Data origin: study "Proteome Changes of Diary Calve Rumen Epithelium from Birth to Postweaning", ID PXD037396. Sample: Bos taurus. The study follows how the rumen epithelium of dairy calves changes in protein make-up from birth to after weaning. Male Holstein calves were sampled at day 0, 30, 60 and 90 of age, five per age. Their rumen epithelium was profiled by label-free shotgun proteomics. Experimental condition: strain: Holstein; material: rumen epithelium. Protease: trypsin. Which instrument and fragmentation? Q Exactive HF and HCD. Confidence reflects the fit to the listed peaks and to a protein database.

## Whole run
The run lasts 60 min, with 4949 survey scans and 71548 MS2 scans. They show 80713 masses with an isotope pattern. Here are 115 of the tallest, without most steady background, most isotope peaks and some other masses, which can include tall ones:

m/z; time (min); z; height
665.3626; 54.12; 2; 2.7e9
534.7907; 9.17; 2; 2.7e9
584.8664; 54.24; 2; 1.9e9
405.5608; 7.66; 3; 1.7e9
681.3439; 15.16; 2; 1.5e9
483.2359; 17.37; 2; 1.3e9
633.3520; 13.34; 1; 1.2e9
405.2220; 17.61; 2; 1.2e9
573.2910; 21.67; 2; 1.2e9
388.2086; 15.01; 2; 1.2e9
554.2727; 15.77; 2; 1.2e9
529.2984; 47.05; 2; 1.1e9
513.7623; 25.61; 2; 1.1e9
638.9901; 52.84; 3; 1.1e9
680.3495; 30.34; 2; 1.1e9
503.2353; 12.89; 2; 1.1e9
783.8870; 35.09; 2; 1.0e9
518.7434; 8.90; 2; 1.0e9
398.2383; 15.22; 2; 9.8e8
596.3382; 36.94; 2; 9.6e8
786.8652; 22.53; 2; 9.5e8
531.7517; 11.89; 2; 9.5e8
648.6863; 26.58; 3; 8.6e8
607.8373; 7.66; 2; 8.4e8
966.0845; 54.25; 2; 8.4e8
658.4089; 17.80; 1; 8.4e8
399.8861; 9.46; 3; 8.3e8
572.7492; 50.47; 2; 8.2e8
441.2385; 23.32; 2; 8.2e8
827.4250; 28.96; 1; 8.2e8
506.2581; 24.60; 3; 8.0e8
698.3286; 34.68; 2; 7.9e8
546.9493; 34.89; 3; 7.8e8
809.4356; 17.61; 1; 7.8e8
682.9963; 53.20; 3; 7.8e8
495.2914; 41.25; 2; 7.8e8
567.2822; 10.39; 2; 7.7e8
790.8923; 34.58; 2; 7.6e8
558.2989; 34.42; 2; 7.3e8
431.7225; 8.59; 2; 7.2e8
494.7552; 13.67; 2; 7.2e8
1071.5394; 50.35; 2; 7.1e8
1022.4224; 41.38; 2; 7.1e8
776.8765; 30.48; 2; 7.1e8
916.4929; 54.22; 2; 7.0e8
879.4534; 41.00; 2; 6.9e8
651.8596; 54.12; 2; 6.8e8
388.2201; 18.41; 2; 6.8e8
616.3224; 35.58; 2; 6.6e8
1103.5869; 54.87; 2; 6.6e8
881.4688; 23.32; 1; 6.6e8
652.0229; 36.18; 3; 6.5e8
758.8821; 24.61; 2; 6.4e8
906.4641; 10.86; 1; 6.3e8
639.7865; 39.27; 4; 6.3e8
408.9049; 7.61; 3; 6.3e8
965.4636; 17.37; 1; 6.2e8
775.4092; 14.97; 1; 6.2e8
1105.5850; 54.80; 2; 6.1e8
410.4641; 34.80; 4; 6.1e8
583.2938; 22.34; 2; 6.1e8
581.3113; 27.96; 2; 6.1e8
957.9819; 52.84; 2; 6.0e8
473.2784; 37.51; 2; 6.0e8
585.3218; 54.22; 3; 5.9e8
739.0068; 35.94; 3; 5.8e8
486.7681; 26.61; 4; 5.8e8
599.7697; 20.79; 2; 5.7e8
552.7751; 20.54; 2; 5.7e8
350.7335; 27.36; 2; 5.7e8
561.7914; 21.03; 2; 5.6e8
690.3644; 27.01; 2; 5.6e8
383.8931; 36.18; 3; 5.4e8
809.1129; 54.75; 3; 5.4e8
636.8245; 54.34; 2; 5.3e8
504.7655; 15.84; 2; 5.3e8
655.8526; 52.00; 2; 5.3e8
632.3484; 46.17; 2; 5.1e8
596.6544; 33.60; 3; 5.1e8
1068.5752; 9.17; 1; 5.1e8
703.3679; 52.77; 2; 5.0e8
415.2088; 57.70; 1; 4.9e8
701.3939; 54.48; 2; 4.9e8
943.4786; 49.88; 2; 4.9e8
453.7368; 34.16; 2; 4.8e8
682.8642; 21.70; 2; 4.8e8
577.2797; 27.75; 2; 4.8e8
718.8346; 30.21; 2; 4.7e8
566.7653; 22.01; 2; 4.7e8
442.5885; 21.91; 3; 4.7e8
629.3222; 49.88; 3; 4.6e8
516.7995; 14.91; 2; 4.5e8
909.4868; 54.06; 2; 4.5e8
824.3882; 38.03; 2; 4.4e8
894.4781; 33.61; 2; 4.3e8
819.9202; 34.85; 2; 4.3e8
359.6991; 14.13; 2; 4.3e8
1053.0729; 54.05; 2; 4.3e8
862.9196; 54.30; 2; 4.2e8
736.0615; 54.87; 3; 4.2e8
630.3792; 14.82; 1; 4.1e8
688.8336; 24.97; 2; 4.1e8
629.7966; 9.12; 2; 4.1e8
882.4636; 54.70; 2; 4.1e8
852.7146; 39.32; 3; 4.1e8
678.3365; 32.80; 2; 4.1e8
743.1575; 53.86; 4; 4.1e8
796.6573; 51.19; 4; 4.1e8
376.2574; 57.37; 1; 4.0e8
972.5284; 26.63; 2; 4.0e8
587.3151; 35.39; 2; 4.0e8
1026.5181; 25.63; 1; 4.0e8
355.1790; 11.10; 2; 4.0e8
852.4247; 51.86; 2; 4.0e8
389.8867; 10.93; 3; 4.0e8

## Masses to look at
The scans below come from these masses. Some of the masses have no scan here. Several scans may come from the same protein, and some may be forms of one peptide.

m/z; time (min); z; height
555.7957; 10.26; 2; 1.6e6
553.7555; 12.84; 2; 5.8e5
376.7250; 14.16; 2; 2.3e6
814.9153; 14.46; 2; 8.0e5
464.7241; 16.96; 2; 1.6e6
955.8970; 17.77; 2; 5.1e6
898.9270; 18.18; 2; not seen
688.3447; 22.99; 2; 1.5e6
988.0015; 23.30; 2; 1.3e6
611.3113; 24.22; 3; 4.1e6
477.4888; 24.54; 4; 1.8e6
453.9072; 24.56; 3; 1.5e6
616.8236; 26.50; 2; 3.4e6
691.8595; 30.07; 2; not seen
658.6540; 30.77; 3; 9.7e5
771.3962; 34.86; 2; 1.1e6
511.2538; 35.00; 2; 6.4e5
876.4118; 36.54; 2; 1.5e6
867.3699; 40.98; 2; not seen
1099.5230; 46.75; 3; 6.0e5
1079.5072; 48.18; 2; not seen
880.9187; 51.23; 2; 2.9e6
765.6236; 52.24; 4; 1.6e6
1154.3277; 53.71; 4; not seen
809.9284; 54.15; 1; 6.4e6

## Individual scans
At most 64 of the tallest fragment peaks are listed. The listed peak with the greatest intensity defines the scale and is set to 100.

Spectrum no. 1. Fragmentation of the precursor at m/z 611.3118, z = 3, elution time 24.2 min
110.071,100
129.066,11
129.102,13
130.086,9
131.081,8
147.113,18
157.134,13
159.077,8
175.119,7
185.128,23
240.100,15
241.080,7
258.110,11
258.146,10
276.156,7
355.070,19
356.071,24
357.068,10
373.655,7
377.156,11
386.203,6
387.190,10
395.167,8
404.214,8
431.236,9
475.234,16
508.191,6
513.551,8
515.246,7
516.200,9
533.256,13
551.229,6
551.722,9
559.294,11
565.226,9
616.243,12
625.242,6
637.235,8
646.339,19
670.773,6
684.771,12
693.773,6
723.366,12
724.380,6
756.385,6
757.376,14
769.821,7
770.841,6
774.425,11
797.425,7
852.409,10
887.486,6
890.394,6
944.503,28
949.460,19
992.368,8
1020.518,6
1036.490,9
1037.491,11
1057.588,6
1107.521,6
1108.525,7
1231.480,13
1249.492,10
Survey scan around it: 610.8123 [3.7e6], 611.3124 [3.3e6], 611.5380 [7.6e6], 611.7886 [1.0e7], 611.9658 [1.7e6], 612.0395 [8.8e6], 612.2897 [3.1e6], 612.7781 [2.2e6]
Candidate peptides:
  KEEQIEVSTRENVN(+0.98)R, probability 30%
  KEEQIEVSTREN(+0.98)VNR, probability 30%
Explained peaks for the first candidate:
175.119 → y1
258.146 → b2
387.190 → b3
515.246 → b4
723.366 → y12^2
757.376 → b6
852.409 → y14^2

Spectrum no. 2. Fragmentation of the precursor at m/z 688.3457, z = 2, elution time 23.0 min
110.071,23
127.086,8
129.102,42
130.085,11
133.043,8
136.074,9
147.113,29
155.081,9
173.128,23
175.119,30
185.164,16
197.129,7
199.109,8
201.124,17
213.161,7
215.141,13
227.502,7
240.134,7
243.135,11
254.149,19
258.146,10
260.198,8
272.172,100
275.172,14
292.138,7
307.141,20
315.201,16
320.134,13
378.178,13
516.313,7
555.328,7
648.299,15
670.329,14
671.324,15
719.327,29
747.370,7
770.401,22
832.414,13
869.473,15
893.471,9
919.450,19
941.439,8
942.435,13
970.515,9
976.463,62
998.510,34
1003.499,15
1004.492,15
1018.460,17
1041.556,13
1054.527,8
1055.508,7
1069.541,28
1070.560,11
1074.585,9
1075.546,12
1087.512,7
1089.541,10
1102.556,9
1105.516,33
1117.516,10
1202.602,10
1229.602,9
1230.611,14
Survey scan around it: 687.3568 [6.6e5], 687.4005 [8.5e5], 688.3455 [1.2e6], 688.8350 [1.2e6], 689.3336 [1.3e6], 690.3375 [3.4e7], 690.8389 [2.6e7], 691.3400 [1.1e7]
Candidate peptides:
  LRLEEEVEAC(+57.02)K, probability 99%
Explained peaks:
129.102 → y1-18
130.085 → y1-17
133.043 → C(cam) immonium
147.113 → y1
307.141 → y2
378.178 → y3
770.401 → b6
869.473 → b7
970.515 → a8
998.510 → b8
1041.556 → a9
1069.541 → b9
1229.602 → b10
Another precursor seems to contribute: ASLEGSLAETENR, charge 2, m/z 688.83; its peaks: y1 175.119, y6 719.327, y7 832.414, y8 919.450, y9 976.463

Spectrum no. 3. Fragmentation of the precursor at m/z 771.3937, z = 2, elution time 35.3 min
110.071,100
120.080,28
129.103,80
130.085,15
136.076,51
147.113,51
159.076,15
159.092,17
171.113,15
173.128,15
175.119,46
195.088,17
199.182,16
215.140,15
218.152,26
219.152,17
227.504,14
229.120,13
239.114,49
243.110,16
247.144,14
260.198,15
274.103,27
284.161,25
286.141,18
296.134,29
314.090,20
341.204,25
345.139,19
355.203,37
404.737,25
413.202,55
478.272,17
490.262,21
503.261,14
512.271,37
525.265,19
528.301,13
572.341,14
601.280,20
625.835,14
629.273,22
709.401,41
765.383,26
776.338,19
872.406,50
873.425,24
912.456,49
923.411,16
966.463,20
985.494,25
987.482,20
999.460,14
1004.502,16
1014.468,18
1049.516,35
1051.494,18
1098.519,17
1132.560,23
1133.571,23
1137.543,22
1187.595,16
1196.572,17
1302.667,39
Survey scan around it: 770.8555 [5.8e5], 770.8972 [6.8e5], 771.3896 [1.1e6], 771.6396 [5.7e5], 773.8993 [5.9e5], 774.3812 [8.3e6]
Candidate peptides:
  THGLFLPEDENLR selected as M+1, probability 99%
Explained peaks:
110.071 → H immonium
120.080 → F immonium
175.119 → y1
239.114 → b2
296.134 → b3
872.406 → y7
985.494 → y8
1132.560 → y9
1133.571 → y9 iso1
1302.667 → y11

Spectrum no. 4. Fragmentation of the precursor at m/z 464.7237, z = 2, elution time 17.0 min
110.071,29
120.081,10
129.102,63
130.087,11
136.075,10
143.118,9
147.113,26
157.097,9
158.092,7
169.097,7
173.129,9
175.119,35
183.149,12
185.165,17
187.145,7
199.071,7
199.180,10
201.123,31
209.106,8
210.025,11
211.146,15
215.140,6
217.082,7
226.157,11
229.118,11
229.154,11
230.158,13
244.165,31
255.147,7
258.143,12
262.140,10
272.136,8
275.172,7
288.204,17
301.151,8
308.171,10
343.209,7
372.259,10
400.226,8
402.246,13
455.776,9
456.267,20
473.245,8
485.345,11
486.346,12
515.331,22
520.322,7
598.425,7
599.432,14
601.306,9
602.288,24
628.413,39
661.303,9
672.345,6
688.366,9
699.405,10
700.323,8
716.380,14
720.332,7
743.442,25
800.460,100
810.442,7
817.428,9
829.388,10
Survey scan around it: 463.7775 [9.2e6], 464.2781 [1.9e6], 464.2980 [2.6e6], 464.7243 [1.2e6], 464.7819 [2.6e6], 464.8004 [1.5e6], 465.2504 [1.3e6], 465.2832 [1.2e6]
Candidate peptides:
  VEDFYQK, probability 90%
Explained peaks:
120.081 → F immonium
129.102 → y1-18
130.087 → y1-17
136.075 → Y immonium
147.113 → y1
201.123 → a2
229.118 → b2
258.143 → y2-17
275.172 → y2
700.323 → y5

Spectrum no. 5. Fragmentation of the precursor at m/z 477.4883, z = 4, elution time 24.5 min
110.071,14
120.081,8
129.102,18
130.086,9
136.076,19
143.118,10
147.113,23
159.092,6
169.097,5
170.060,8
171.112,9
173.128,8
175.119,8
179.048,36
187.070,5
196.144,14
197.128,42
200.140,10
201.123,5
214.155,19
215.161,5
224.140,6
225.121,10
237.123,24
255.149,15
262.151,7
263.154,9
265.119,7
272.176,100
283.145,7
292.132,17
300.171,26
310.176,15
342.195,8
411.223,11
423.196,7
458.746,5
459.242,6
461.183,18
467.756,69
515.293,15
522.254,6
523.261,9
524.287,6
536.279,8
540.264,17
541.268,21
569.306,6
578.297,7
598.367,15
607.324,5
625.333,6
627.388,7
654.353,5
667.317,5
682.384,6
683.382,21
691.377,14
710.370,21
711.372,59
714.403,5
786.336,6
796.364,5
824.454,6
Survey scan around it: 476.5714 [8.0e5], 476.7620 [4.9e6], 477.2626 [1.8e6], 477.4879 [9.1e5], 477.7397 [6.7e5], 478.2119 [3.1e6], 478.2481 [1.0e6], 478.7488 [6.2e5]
Candidate peptides:
  VAHDLMEIEGEPAPDRK, probability 99%
Explained peaks:
110.071 → H immonium
129.102 → y1-18
130.086 → y1-17
143.118 → a2
147.113 → y1
171.112 → b2
342.195 → y6^2
423.196 → b4
515.293 → y4
536.279 → b5
569.306 → y5-17
667.317 → b6
683.382 → y6
796.364 → b7

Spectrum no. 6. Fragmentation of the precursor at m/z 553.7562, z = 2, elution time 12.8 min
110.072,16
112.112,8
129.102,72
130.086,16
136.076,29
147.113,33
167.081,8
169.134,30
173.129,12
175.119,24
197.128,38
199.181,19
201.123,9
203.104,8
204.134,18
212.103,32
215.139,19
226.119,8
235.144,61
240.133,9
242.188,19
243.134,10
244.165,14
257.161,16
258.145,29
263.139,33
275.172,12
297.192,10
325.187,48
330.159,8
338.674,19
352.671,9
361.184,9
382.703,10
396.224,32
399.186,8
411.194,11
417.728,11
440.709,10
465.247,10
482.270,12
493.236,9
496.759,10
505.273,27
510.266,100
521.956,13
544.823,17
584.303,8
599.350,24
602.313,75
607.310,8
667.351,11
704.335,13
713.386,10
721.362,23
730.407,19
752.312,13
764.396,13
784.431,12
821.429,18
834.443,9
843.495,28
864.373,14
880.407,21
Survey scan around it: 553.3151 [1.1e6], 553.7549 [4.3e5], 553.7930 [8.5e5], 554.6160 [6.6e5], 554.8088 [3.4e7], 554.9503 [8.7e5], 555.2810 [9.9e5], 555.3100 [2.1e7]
Candidate peptides:
  LEEEVEAC(+57.02)K, probability 85%
Explained peaks:
129.102 → y1-18
130.086 → y1-17
147.113 → y1
215.139 → a2
243.134 → b2
864.373 → y7

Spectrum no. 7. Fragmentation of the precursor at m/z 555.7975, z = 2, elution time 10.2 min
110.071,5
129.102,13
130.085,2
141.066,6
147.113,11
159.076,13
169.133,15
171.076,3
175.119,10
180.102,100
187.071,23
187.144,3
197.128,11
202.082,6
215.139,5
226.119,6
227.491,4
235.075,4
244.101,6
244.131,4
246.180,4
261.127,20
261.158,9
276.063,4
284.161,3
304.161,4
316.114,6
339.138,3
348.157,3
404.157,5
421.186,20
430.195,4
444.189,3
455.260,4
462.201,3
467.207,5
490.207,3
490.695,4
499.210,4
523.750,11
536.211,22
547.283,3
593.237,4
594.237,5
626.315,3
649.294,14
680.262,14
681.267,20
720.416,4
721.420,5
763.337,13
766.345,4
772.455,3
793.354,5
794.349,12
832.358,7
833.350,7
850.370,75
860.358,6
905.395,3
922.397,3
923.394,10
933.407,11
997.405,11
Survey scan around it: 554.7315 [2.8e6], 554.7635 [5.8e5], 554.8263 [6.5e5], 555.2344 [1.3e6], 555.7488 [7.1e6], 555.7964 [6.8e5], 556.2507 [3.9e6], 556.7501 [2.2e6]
Candidate peptides:
  SNHIDQAVVK, probability 90%
Explained peaks:
110.071 → H immonium
129.102 → y1-18
130.085 → y1-17
147.113 → y1
202.082 → b2
246.180 → y2
339.138 → b3
348.157 → b6^2
455.260 → y8^2
547.283 → parent-17^2
766.345 → b7
772.455 → y7
Another precursor seems to contribute: LM(+15.99)SNLDC(+57.02)NK, charge 2, m/z 555.75; its peaks: b2 261.127, y2 261.158, y3 421.186, b4 462.201, y4 536.211, y5 649.294, y6 763.337, y7 850.370, y8 997.405

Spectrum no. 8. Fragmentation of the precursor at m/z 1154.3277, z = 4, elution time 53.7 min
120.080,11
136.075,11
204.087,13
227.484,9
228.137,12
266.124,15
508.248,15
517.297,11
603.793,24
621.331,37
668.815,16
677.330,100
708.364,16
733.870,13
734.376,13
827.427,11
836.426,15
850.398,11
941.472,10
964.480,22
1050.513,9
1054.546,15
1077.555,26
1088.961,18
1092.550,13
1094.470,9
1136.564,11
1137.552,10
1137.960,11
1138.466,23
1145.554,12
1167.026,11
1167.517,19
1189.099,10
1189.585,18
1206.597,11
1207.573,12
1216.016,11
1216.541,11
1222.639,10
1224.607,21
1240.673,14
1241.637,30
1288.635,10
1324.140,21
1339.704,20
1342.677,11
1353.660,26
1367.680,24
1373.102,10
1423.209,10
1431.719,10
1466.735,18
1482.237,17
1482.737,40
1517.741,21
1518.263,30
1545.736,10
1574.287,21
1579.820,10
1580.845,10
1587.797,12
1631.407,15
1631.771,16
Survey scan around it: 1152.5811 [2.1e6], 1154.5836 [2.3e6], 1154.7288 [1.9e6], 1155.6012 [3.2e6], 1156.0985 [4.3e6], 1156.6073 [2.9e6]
Candidate peptides:
  HQELLSQQQNFILATQSAQAFLDQHGHSLTPEEQQLLQEK selected as M+1, probability 99%
Explained peaks:
120.080 → F immonium
266.124 → b2
508.248 → b4
517.297 → y4
603.793 → b10^2
621.331 → b5
668.815 → b11-17^2
677.330 → b11^2
708.364 → b6
733.870 → b12^2
734.376 → b12^2 iso1
836.426 → b7
964.480 → b8
1050.513 → y18-17^2
1092.550 → b9
1136.564 → y30^3
1189.099 → y20^2
1206.597 → b10
1224.607 → y21^2
1241.637 → y10
1288.635 → y22^2
1324.140 → y23^2
1342.677 → y11
1353.660 → b11
1367.680 → y24^2
1423.209 → y25-17^2
1431.719 → y25^2
1466.735 → b12
1482.237 → y26^2
1482.737 → y26^2 iso1
1517.741 → y27^2
1574.287 → y28^2
1579.820 → b13

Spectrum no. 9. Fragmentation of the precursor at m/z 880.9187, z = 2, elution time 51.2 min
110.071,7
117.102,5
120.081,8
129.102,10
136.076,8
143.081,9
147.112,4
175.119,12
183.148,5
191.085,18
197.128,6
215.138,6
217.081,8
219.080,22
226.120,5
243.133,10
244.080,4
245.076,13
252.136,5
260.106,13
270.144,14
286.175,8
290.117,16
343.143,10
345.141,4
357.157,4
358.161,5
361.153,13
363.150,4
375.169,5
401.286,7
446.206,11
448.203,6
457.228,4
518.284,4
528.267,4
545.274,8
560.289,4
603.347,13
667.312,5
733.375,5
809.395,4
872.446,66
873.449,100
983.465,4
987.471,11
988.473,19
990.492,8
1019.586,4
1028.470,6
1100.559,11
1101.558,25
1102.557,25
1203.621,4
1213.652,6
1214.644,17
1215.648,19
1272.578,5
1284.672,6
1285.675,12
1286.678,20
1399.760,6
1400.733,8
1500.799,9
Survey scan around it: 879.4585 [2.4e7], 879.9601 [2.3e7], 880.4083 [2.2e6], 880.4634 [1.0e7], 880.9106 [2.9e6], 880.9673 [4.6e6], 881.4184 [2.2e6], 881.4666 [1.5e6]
Candidate peptides:
  KNYFSELTMELEEK, probability 60%
  SMAASGNLGHTPFIDEL selected as M+1, probability 20%
Explained peaks for the first candidate:
120.081 → F immonium
129.102 → y1-18
136.076 → Y immonium
147.112 → y1
226.120 → b2-17
518.284 → y4
983.465 → b8

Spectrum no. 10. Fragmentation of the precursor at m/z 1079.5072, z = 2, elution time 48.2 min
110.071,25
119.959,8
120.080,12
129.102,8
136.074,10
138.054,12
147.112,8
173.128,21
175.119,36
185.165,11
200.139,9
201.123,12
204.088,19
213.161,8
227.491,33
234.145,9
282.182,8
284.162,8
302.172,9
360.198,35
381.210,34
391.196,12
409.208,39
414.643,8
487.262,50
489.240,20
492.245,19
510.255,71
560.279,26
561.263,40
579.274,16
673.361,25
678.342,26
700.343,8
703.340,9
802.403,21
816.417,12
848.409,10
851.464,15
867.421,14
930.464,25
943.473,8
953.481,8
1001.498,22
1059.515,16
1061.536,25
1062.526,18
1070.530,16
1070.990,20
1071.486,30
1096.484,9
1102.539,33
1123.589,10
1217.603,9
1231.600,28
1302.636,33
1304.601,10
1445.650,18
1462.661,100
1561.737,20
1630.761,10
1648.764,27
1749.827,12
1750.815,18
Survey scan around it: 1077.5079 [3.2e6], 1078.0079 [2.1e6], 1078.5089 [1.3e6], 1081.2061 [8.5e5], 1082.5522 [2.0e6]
Candidate peptides:
  (-17.03)-QPTVTSVC(+57.02)AETAQELAEGQR, probability 99%
Explained peaks:
173.128 → internal TV-28
175.119 → y1
201.123 → internal TV
284.162 → internal TVT-18
302.172 → internal TVT
360.198 → y3
381.210 → a4
391.196 → b4-18
409.208 → b4
489.240 → y4
492.245 → b5-18
510.255 → b5
560.279 → y5
579.274 → b6-18
673.361 → y6
678.342 → b7-18
802.403 → y7
930.464 → y8
1001.498 → y9
1070.990 → parent-17^2
1071.486 → parent-17^2 iso1
1102.539 → y10
1231.600 → y11
1302.636 → y12
1445.650 → y13-17
1462.661 → y13
1561.737 → y14
1630.761 → y15-18
1648.764 → y15
1749.827 → y16
Another precursor seems to contribute: VLSVC(+57.02)SSNKPAIVEAGGMQALGLHLTDPSQR, charge 3, m/z 1079.23; its peaks: b2 213.161, y4 487.262, y6 703.340, y7 816.417, y8 953.481, y10 1123.589

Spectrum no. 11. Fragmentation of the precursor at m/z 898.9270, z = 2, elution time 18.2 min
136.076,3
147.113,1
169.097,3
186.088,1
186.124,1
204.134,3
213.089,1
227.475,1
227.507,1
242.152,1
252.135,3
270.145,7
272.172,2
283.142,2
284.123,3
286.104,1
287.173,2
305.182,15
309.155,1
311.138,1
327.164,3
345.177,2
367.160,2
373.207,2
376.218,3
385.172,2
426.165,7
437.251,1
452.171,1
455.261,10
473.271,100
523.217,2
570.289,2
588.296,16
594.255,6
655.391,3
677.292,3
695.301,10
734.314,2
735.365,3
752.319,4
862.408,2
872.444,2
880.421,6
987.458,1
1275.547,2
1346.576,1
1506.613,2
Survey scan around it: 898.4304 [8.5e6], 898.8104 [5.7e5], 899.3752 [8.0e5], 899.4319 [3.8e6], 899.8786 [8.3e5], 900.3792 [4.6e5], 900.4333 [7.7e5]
Candidate peptides:
  VSASDEDFSLKEDGLGK, probability 35%
Explained peaks:
147.113 → y1
169.097 → b2-18
186.124 → y2-18
204.134 → y2
327.164 → b4-18
345.177 → b4

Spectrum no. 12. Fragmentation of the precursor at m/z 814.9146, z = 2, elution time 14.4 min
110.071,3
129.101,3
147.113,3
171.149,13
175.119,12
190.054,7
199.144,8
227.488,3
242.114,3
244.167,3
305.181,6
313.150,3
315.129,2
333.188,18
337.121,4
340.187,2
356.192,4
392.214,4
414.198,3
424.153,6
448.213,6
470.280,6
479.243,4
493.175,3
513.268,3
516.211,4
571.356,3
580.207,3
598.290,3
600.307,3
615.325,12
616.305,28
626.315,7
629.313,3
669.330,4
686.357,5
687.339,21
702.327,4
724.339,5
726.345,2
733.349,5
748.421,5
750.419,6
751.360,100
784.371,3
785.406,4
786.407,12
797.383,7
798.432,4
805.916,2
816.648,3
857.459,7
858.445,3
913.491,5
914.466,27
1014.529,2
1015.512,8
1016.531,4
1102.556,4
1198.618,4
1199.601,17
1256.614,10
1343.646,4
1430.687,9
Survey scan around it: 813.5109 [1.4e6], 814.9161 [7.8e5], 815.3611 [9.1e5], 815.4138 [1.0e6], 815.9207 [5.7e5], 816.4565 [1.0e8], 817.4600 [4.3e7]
Candidate peptides:
  VVSSGPSTGAVAPAN(+0.98)SAR, probability 99%
Explained peaks:
171.149 → a2
175.119 → y1
199.144 → b2
242.114 → internal SGP
333.188 → y3
414.198 → internal PSTGA
448.213 → y4
513.268 → internal PSTGAV
598.290 → y6-18
600.307 → y13^2
616.305 → y6
669.330 → y7-18
687.339 → y7
786.407 → y8
805.916 → parent-18^2
857.459 → y9
914.466 → y10
1015.512 → y11
1102.556 → y12
1199.601 → y13
1256.614 → y14
1343.646 → y15
1430.687 → y16

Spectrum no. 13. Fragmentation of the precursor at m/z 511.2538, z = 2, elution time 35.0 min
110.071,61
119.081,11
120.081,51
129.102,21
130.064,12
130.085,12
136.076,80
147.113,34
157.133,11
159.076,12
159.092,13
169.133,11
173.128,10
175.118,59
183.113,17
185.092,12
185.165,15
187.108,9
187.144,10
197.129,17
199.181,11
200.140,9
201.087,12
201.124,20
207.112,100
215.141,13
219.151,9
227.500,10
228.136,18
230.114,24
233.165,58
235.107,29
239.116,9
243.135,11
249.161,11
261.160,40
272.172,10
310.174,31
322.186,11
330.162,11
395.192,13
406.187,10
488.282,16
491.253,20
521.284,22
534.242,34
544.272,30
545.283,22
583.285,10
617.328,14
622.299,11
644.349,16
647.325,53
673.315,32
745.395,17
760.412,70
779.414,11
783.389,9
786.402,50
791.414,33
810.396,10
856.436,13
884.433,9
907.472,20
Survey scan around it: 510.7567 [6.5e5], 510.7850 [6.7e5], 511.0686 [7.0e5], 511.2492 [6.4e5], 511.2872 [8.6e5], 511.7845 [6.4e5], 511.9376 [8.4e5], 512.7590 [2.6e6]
Candidate peptides:
  AYLESFYK selected as M+1, probability 80%
  HTFWQFR, probability 15%
Explained peaks for the first candidate:
120.081 → F immonium
129.102 → y1-18
130.085 → y1-17
136.076 → Y immonium
147.113 → y1
207.112 → a2
235.107 → b2
310.174 → y2
330.162 → internal LES
544.272 → y4
673.315 → y5
786.402 → y6

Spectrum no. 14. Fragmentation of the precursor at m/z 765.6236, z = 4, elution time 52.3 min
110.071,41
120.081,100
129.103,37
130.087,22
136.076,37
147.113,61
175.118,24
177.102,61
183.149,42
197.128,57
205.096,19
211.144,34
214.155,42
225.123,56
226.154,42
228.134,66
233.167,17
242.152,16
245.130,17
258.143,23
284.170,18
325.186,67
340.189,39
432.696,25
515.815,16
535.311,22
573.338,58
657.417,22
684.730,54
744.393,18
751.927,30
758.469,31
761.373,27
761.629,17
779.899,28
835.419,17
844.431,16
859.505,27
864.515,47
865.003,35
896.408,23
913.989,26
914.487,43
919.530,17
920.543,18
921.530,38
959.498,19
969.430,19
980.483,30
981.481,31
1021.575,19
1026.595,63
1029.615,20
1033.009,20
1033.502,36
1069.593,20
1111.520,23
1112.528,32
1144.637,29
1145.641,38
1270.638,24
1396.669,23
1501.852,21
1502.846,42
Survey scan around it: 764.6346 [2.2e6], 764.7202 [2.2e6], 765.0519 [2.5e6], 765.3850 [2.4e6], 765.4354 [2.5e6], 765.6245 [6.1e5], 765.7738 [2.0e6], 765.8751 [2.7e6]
Candidate peptides:
  QLEESASHLAC(+57.02)FQAAESQLRPWLMEK, probability 60%
Explained peaks:
110.071 → H immonium
120.081 → F immonium
129.103 → y1-18
130.087 → y1-17
147.113 → y1
214.155 → a2
225.123 → b2-17
242.152 → b2
258.143 → y2-18
432.696 → b8-18^2
744.393 → y12^2
761.373 → parent-17^4
761.629 → parent-17^4 iso1
779.899 → y13^2
835.419 → y14-17^2
959.498 → y7
1033.009 → y17^2
1033.502 → y17^2 iso1
1270.638 → y10-17

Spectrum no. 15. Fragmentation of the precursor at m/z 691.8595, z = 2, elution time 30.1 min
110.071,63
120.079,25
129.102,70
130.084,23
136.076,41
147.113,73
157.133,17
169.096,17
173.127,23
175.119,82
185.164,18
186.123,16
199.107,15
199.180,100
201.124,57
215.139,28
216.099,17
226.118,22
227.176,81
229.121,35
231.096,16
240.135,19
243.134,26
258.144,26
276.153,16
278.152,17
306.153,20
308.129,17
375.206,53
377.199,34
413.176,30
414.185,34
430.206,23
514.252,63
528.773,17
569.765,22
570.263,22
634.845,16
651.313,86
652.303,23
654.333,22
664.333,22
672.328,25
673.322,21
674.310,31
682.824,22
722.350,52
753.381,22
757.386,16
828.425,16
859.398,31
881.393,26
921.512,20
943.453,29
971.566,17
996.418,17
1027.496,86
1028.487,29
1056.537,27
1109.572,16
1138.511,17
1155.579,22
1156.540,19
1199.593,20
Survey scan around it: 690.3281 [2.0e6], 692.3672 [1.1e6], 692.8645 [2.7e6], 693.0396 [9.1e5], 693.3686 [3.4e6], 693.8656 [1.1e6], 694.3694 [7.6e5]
Candidate peptides:
  ILEPAHAPFMEK, probability 99%
Explained peaks:
110.071 → H immonium
120.079 → F immonium
129.102 → y1-18
130.084 → y1-17
147.113 → y1
169.096 → internal PA
199.180 → a2
215.139 → internal LE-28
227.176 → b2
243.134 → internal LE
258.144 → y2-18
276.153 → y2
306.153 → internal PAH
430.206 → y7^2
514.252 → y9^2
569.765 → y10-18^2
570.263 → y10-17^2
651.313 → y5
722.350 → y6
1027.496 → y9
1156.540 → y10

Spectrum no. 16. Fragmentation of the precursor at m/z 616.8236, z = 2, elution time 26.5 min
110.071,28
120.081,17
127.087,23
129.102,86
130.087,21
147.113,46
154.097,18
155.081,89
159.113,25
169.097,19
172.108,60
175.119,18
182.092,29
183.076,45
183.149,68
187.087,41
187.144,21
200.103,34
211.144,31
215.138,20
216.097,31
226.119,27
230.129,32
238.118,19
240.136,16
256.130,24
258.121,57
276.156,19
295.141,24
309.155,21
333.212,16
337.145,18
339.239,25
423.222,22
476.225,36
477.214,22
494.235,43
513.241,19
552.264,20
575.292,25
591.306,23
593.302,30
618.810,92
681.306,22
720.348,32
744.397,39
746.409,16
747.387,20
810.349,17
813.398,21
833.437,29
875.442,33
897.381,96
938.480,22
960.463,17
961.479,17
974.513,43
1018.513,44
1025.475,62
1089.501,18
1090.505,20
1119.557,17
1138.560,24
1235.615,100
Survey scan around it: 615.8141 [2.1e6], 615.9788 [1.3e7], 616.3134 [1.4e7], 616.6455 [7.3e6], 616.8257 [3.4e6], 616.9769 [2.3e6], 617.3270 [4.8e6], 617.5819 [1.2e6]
Candidate peptides:
  ITGQLESLESR, probability 90%
Explained peaks:
175.119 → y1
187.144 → a2
215.138 → b2
591.306 → y5
720.348 → y6
833.437 → y7
961.479 → y8
1018.513 → y9
1119.557 → y10

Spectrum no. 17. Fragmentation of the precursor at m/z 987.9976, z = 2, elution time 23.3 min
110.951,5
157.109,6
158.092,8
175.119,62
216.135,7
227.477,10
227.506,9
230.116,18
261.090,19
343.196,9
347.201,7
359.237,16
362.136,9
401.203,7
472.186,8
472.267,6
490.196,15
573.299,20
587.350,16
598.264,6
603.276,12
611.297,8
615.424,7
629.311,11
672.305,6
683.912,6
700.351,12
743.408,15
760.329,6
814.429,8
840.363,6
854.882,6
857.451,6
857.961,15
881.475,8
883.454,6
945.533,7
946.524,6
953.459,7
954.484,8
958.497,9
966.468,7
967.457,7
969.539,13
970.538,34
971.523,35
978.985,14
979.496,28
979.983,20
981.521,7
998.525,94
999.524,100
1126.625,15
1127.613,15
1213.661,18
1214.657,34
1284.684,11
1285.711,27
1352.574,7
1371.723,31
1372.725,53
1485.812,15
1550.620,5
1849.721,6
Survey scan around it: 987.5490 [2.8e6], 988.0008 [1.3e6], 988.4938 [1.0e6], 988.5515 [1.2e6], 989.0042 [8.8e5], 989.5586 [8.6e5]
Candidate peptides:
  METQLSASKPTGGLPETAR selected as M+1, probability 99%
Explained peaks:
157.109 → y1-18
158.092 → y1-17
175.119 → y1
261.090 → b2
343.196 → internal TQL
347.201 → y3
362.136 → b3
472.186 → b4-18
490.196 → b4
573.299 → y5
603.276 → b5
672.305 → b6-18
743.408 → y7
857.451 → y17^2
883.454 → y9-18
978.985 → parent-17^2
998.525 → y10
999.524 → y10 iso1
1126.625 → y11
1213.661 → y12
1214.657 → y12 iso1
1284.684 → y13
1371.723 → y14
1372.725 → y14 iso1

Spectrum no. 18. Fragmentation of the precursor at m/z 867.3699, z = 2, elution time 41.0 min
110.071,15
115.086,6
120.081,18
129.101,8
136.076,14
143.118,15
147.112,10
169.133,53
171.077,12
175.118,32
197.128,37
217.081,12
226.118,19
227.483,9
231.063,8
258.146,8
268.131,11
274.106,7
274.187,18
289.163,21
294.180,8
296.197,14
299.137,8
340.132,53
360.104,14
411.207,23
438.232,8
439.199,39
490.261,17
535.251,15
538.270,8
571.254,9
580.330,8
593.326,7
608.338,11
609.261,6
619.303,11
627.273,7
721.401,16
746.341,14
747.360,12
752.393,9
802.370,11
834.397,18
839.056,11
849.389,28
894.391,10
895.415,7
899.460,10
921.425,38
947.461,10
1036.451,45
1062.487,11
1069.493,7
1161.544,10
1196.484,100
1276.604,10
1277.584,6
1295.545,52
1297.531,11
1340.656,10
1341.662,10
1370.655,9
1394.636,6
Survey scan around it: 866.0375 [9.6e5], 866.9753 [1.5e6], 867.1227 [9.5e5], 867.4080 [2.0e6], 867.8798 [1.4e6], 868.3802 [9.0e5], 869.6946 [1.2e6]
Candidate peptides:
  C(+39.99)VPVVC(+57.02)DSSQESEVR, probability 75%
Explained peaks:
169.133 → internal VP-28
175.118 → y1
197.128 → internal VP
217.081 → internal ES
274.187 → y2
296.197 → internal VPV
340.132 → b3
411.207 → a4
439.199 → b4
490.261 → y4
538.270 → b5
571.254 → internal PVVC(+57.02)D
619.303 → y5
746.341 → y13^2
747.360 → y6
834.397 → y7
921.425 → y8
1036.451 → y9
1196.484 → y10
1295.545 → y11

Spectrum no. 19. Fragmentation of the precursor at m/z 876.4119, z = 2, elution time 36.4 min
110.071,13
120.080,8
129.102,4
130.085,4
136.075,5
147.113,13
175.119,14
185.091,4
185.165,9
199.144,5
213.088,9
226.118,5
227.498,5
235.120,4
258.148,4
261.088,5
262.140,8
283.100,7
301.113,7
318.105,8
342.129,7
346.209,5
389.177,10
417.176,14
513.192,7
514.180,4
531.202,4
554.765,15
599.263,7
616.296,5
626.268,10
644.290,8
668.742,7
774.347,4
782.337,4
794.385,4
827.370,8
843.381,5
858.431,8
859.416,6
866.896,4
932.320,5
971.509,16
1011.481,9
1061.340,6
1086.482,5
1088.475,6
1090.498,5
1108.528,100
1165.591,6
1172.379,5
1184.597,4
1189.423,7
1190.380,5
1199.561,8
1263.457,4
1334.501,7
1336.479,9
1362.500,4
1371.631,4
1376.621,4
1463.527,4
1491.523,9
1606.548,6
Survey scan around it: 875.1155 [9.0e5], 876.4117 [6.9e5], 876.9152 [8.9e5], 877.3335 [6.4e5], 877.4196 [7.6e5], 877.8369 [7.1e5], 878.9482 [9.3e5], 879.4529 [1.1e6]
Candidate peptides:
  ETEGNIPPAETFMSTK, probability 90%
Explained peaks:
120.080 → F immonium
129.102 → y1-18
130.085 → y1-17
147.113 → y1
213.088 → b2-18
283.100 → internal EGN-18
301.113 → internal EGN
342.129 → b3-18
513.192 → b5-18
514.180 → b5-17
531.202 → b5
554.765 → y10^2
626.268 → b6-18
644.290 → b6
843.381 → y7
1011.481 → y9
1108.528 → y10

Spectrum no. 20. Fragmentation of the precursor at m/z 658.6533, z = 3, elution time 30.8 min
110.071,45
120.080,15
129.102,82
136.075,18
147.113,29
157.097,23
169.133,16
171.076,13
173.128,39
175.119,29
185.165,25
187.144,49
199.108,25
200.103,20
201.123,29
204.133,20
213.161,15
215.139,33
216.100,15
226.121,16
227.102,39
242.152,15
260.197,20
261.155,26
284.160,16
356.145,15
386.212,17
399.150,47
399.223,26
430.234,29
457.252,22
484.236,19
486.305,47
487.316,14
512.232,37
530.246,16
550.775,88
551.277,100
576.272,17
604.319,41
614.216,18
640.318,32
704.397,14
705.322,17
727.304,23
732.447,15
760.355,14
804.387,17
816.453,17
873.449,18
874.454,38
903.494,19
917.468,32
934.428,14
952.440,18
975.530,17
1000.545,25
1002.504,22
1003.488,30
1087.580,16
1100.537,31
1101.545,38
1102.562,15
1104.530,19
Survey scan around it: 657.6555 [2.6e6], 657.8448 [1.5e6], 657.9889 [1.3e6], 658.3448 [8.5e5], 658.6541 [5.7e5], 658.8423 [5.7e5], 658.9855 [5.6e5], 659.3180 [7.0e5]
Candidate peptides:
  C(+57.02)NSFLHQSPSGSSVPTLR, probability 80%
Explained peaks:
110.071 → H immonium
120.080 → F immonium
175.119 → y1
486.305 → y4
816.453 → y8
903.494 → y9
1000.545 → y10
1087.580 → y11

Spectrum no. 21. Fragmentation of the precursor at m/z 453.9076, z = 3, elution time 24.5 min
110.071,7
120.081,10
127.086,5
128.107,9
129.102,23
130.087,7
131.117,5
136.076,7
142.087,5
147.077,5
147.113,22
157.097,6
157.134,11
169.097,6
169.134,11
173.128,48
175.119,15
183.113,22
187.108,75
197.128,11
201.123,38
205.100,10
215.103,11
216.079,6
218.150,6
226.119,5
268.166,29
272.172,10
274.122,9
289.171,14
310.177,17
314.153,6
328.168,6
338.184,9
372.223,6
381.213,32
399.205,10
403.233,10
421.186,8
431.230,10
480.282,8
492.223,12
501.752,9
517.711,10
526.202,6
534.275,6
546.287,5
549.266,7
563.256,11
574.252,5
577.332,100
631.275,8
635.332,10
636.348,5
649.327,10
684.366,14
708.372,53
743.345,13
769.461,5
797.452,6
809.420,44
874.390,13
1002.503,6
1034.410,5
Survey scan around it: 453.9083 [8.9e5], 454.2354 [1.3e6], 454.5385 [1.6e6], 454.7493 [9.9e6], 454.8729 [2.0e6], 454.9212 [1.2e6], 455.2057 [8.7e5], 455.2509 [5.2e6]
Candidate peptides:
  LIRDEGLAAMDR, probability 90%
Explained peaks:
175.119 → y1
421.186 → y3
492.223 → y4
563.256 → y5
684.366 → b6
769.461 → a7
797.452 → b7
Another precursor seems to contribute: VTMPVAYK, charge 2, m/z 454.75; its peaks: y1 147.113, b2 201.123, y2 310.177, y3 381.213, y4 480.282, y5 577.332, y6 708.372, y7 809.420

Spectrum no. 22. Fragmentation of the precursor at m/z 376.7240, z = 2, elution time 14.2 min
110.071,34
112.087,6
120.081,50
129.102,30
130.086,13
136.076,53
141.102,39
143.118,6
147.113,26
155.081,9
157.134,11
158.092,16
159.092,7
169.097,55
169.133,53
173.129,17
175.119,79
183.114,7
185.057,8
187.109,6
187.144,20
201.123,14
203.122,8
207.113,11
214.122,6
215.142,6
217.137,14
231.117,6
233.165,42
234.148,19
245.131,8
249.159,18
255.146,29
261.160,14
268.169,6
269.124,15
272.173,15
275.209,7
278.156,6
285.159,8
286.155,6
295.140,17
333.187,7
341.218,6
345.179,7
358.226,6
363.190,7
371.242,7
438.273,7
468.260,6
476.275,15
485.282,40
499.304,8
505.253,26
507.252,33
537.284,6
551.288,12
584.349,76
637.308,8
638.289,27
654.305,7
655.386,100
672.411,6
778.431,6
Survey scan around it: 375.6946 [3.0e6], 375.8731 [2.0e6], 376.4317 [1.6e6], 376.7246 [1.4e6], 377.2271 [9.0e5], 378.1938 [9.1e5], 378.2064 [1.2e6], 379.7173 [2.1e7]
Candidate peptides:
  PAVNVPR, probability 99%
Explained peaks:
112.087 → R-17 immonium
141.102 → a2
158.092 → y1-17
169.097 → b2
175.119 → y1
255.146 → y2-17
268.169 → b3
272.173 → y2
371.242 → y3
468.260 → y4-17
485.282 → y4
584.349 → y5
655.386 → y6

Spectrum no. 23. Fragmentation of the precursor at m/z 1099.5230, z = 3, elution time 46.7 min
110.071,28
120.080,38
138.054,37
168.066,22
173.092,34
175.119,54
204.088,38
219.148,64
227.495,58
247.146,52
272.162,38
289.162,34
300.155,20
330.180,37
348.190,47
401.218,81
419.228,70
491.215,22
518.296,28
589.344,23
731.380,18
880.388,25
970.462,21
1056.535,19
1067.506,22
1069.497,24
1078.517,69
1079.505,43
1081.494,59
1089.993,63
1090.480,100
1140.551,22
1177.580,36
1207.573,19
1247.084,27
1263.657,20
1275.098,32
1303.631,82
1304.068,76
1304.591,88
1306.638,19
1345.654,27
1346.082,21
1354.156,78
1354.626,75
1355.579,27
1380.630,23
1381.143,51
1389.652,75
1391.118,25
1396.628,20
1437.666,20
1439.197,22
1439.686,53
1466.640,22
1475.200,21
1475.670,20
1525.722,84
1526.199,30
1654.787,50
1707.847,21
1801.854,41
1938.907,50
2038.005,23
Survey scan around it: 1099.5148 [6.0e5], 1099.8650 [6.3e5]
Candidate peptides:
  FVTAVATGGPDNQVHFEGYQVSNQC(+57.02)MALVR selected as M+1, probability 75%
  FVTAVATGGPDN(+0.98)QVHFEGYQVSNQC(+57.02)MALVR, probability 5%
Explained peaks for the first candidate:
110.071 → H immonium
120.080 → F immonium
173.092 → internal TA
175.119 → y1
219.148 → a2
247.146 → b2
272.162 → internal VTA
330.180 → b3-18
348.190 → b3
401.218 → b4-18
419.228 → b4
518.296 → b5
589.344 → b6
1078.517 → y9
1140.551 → y19^2
1177.580 → y10
1275.098 → y22^2
1303.631 → y23^2
1354.156 → y24^2
1380.630 → y25-18^2
1381.143 → y25-17^2
1389.652 → y25^2
1439.197 → y26^2
1525.722 → y13
1654.787 → y14
1801.854 → y15
1938.907 → y16
2038.005 → y17

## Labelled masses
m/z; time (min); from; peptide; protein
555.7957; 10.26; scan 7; SNHIDQAVVK; MACF1
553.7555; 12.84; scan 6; LEEEVEAC(+57.02)K; MACF1
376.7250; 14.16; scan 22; PAVNVPR; PDLIM5
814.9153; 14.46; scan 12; VVSSGPSTGAVAPAN(+0.98)SAR; PDLIM5
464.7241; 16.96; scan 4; VEDFYQK; MACF1
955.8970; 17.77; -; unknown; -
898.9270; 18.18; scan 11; VSASDEDFSLKEDGLGK (only a guess); -
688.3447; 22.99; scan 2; LRLEEEVEAC(+57.02)K; MACF1
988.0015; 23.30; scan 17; METQLSASKPTGGLPETAR selected as M+1; MACF1
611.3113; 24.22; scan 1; KEEQIEVSTRENVN(+0.98)R (only a guess); MACF1, if the peptide is right
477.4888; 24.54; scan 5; VAHDLMEIEGEPAPDRK; MACF1
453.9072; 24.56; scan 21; LIRDEGLAAMDR; ASPH
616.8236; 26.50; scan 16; ITGQLESLESR; MACF1
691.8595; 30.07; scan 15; ILEPAHAPFMEK; MACF1
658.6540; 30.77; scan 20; C(+57.02)NSFLHQSPSGSSVPTLR (uncertain); MACF1, if the peptide is right
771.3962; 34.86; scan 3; THGLFLPEDENLR selected as M+1; ASPH
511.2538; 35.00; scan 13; AYLESFYK selected as M+1 (uncertain); -
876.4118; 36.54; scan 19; ETEGNIPPAETFMSTK; MACF1
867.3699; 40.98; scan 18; C(+39.99)VPVVC(+57.02)DSSQESEVR (uncertain); DHRS1, if the peptide is right
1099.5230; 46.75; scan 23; FVTAVATGGPDNQVHFEGYQVSNQC(+57.02)MALVR selected as M+1 (uncertain); NPLOC4, if the peptide is right
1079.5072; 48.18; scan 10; (-17.03)-QPTVTSVC(+57.02)AETAQELAEGQR; PDLIM5
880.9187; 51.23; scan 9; KNYFSELTMELEEK (uncertain); MACF1, if the peptide is right
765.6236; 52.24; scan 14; QLEESASHLAC(+57.02)FQAAESQLRPWLMEK (uncertain); MACF1, if the peptide is right
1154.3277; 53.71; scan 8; HQELLSQQQNFILATQSAQAFLDQHGHSLTPEEQQLLQEK selected as M+1; MACF1
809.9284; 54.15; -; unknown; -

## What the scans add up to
- Scans 2, 4, 5, 6, 7, 8, 15, 16, 17 and 19: 10 peptides of Microtubule actin crosslinking factor 1 (MACF1, A0AAA9T0L5). These scans cover residues 1048-1058, 3813-3852, 4061-4077, 4342-4357, 4677-4686, 5232-5238, 5420-5430, 6454-6472 and 7051-7062 of its 7557 residues. Scans 1, 9, 14 and 20 may belong here too.
- Scans 3 and 21: 2 peptides of Aspartyl/asparaginyl beta-hydroxylase (ASPH, Q28056). These scans cover residues 592-616 of its 754 residues.
- Scans 10, 12 and 22: 3 peptides of PDZ and LIM domain 5 (PDLIM5, A0A3Q1N6S6). These scans cover residues 199-225 and 381-398 of its 601 residues.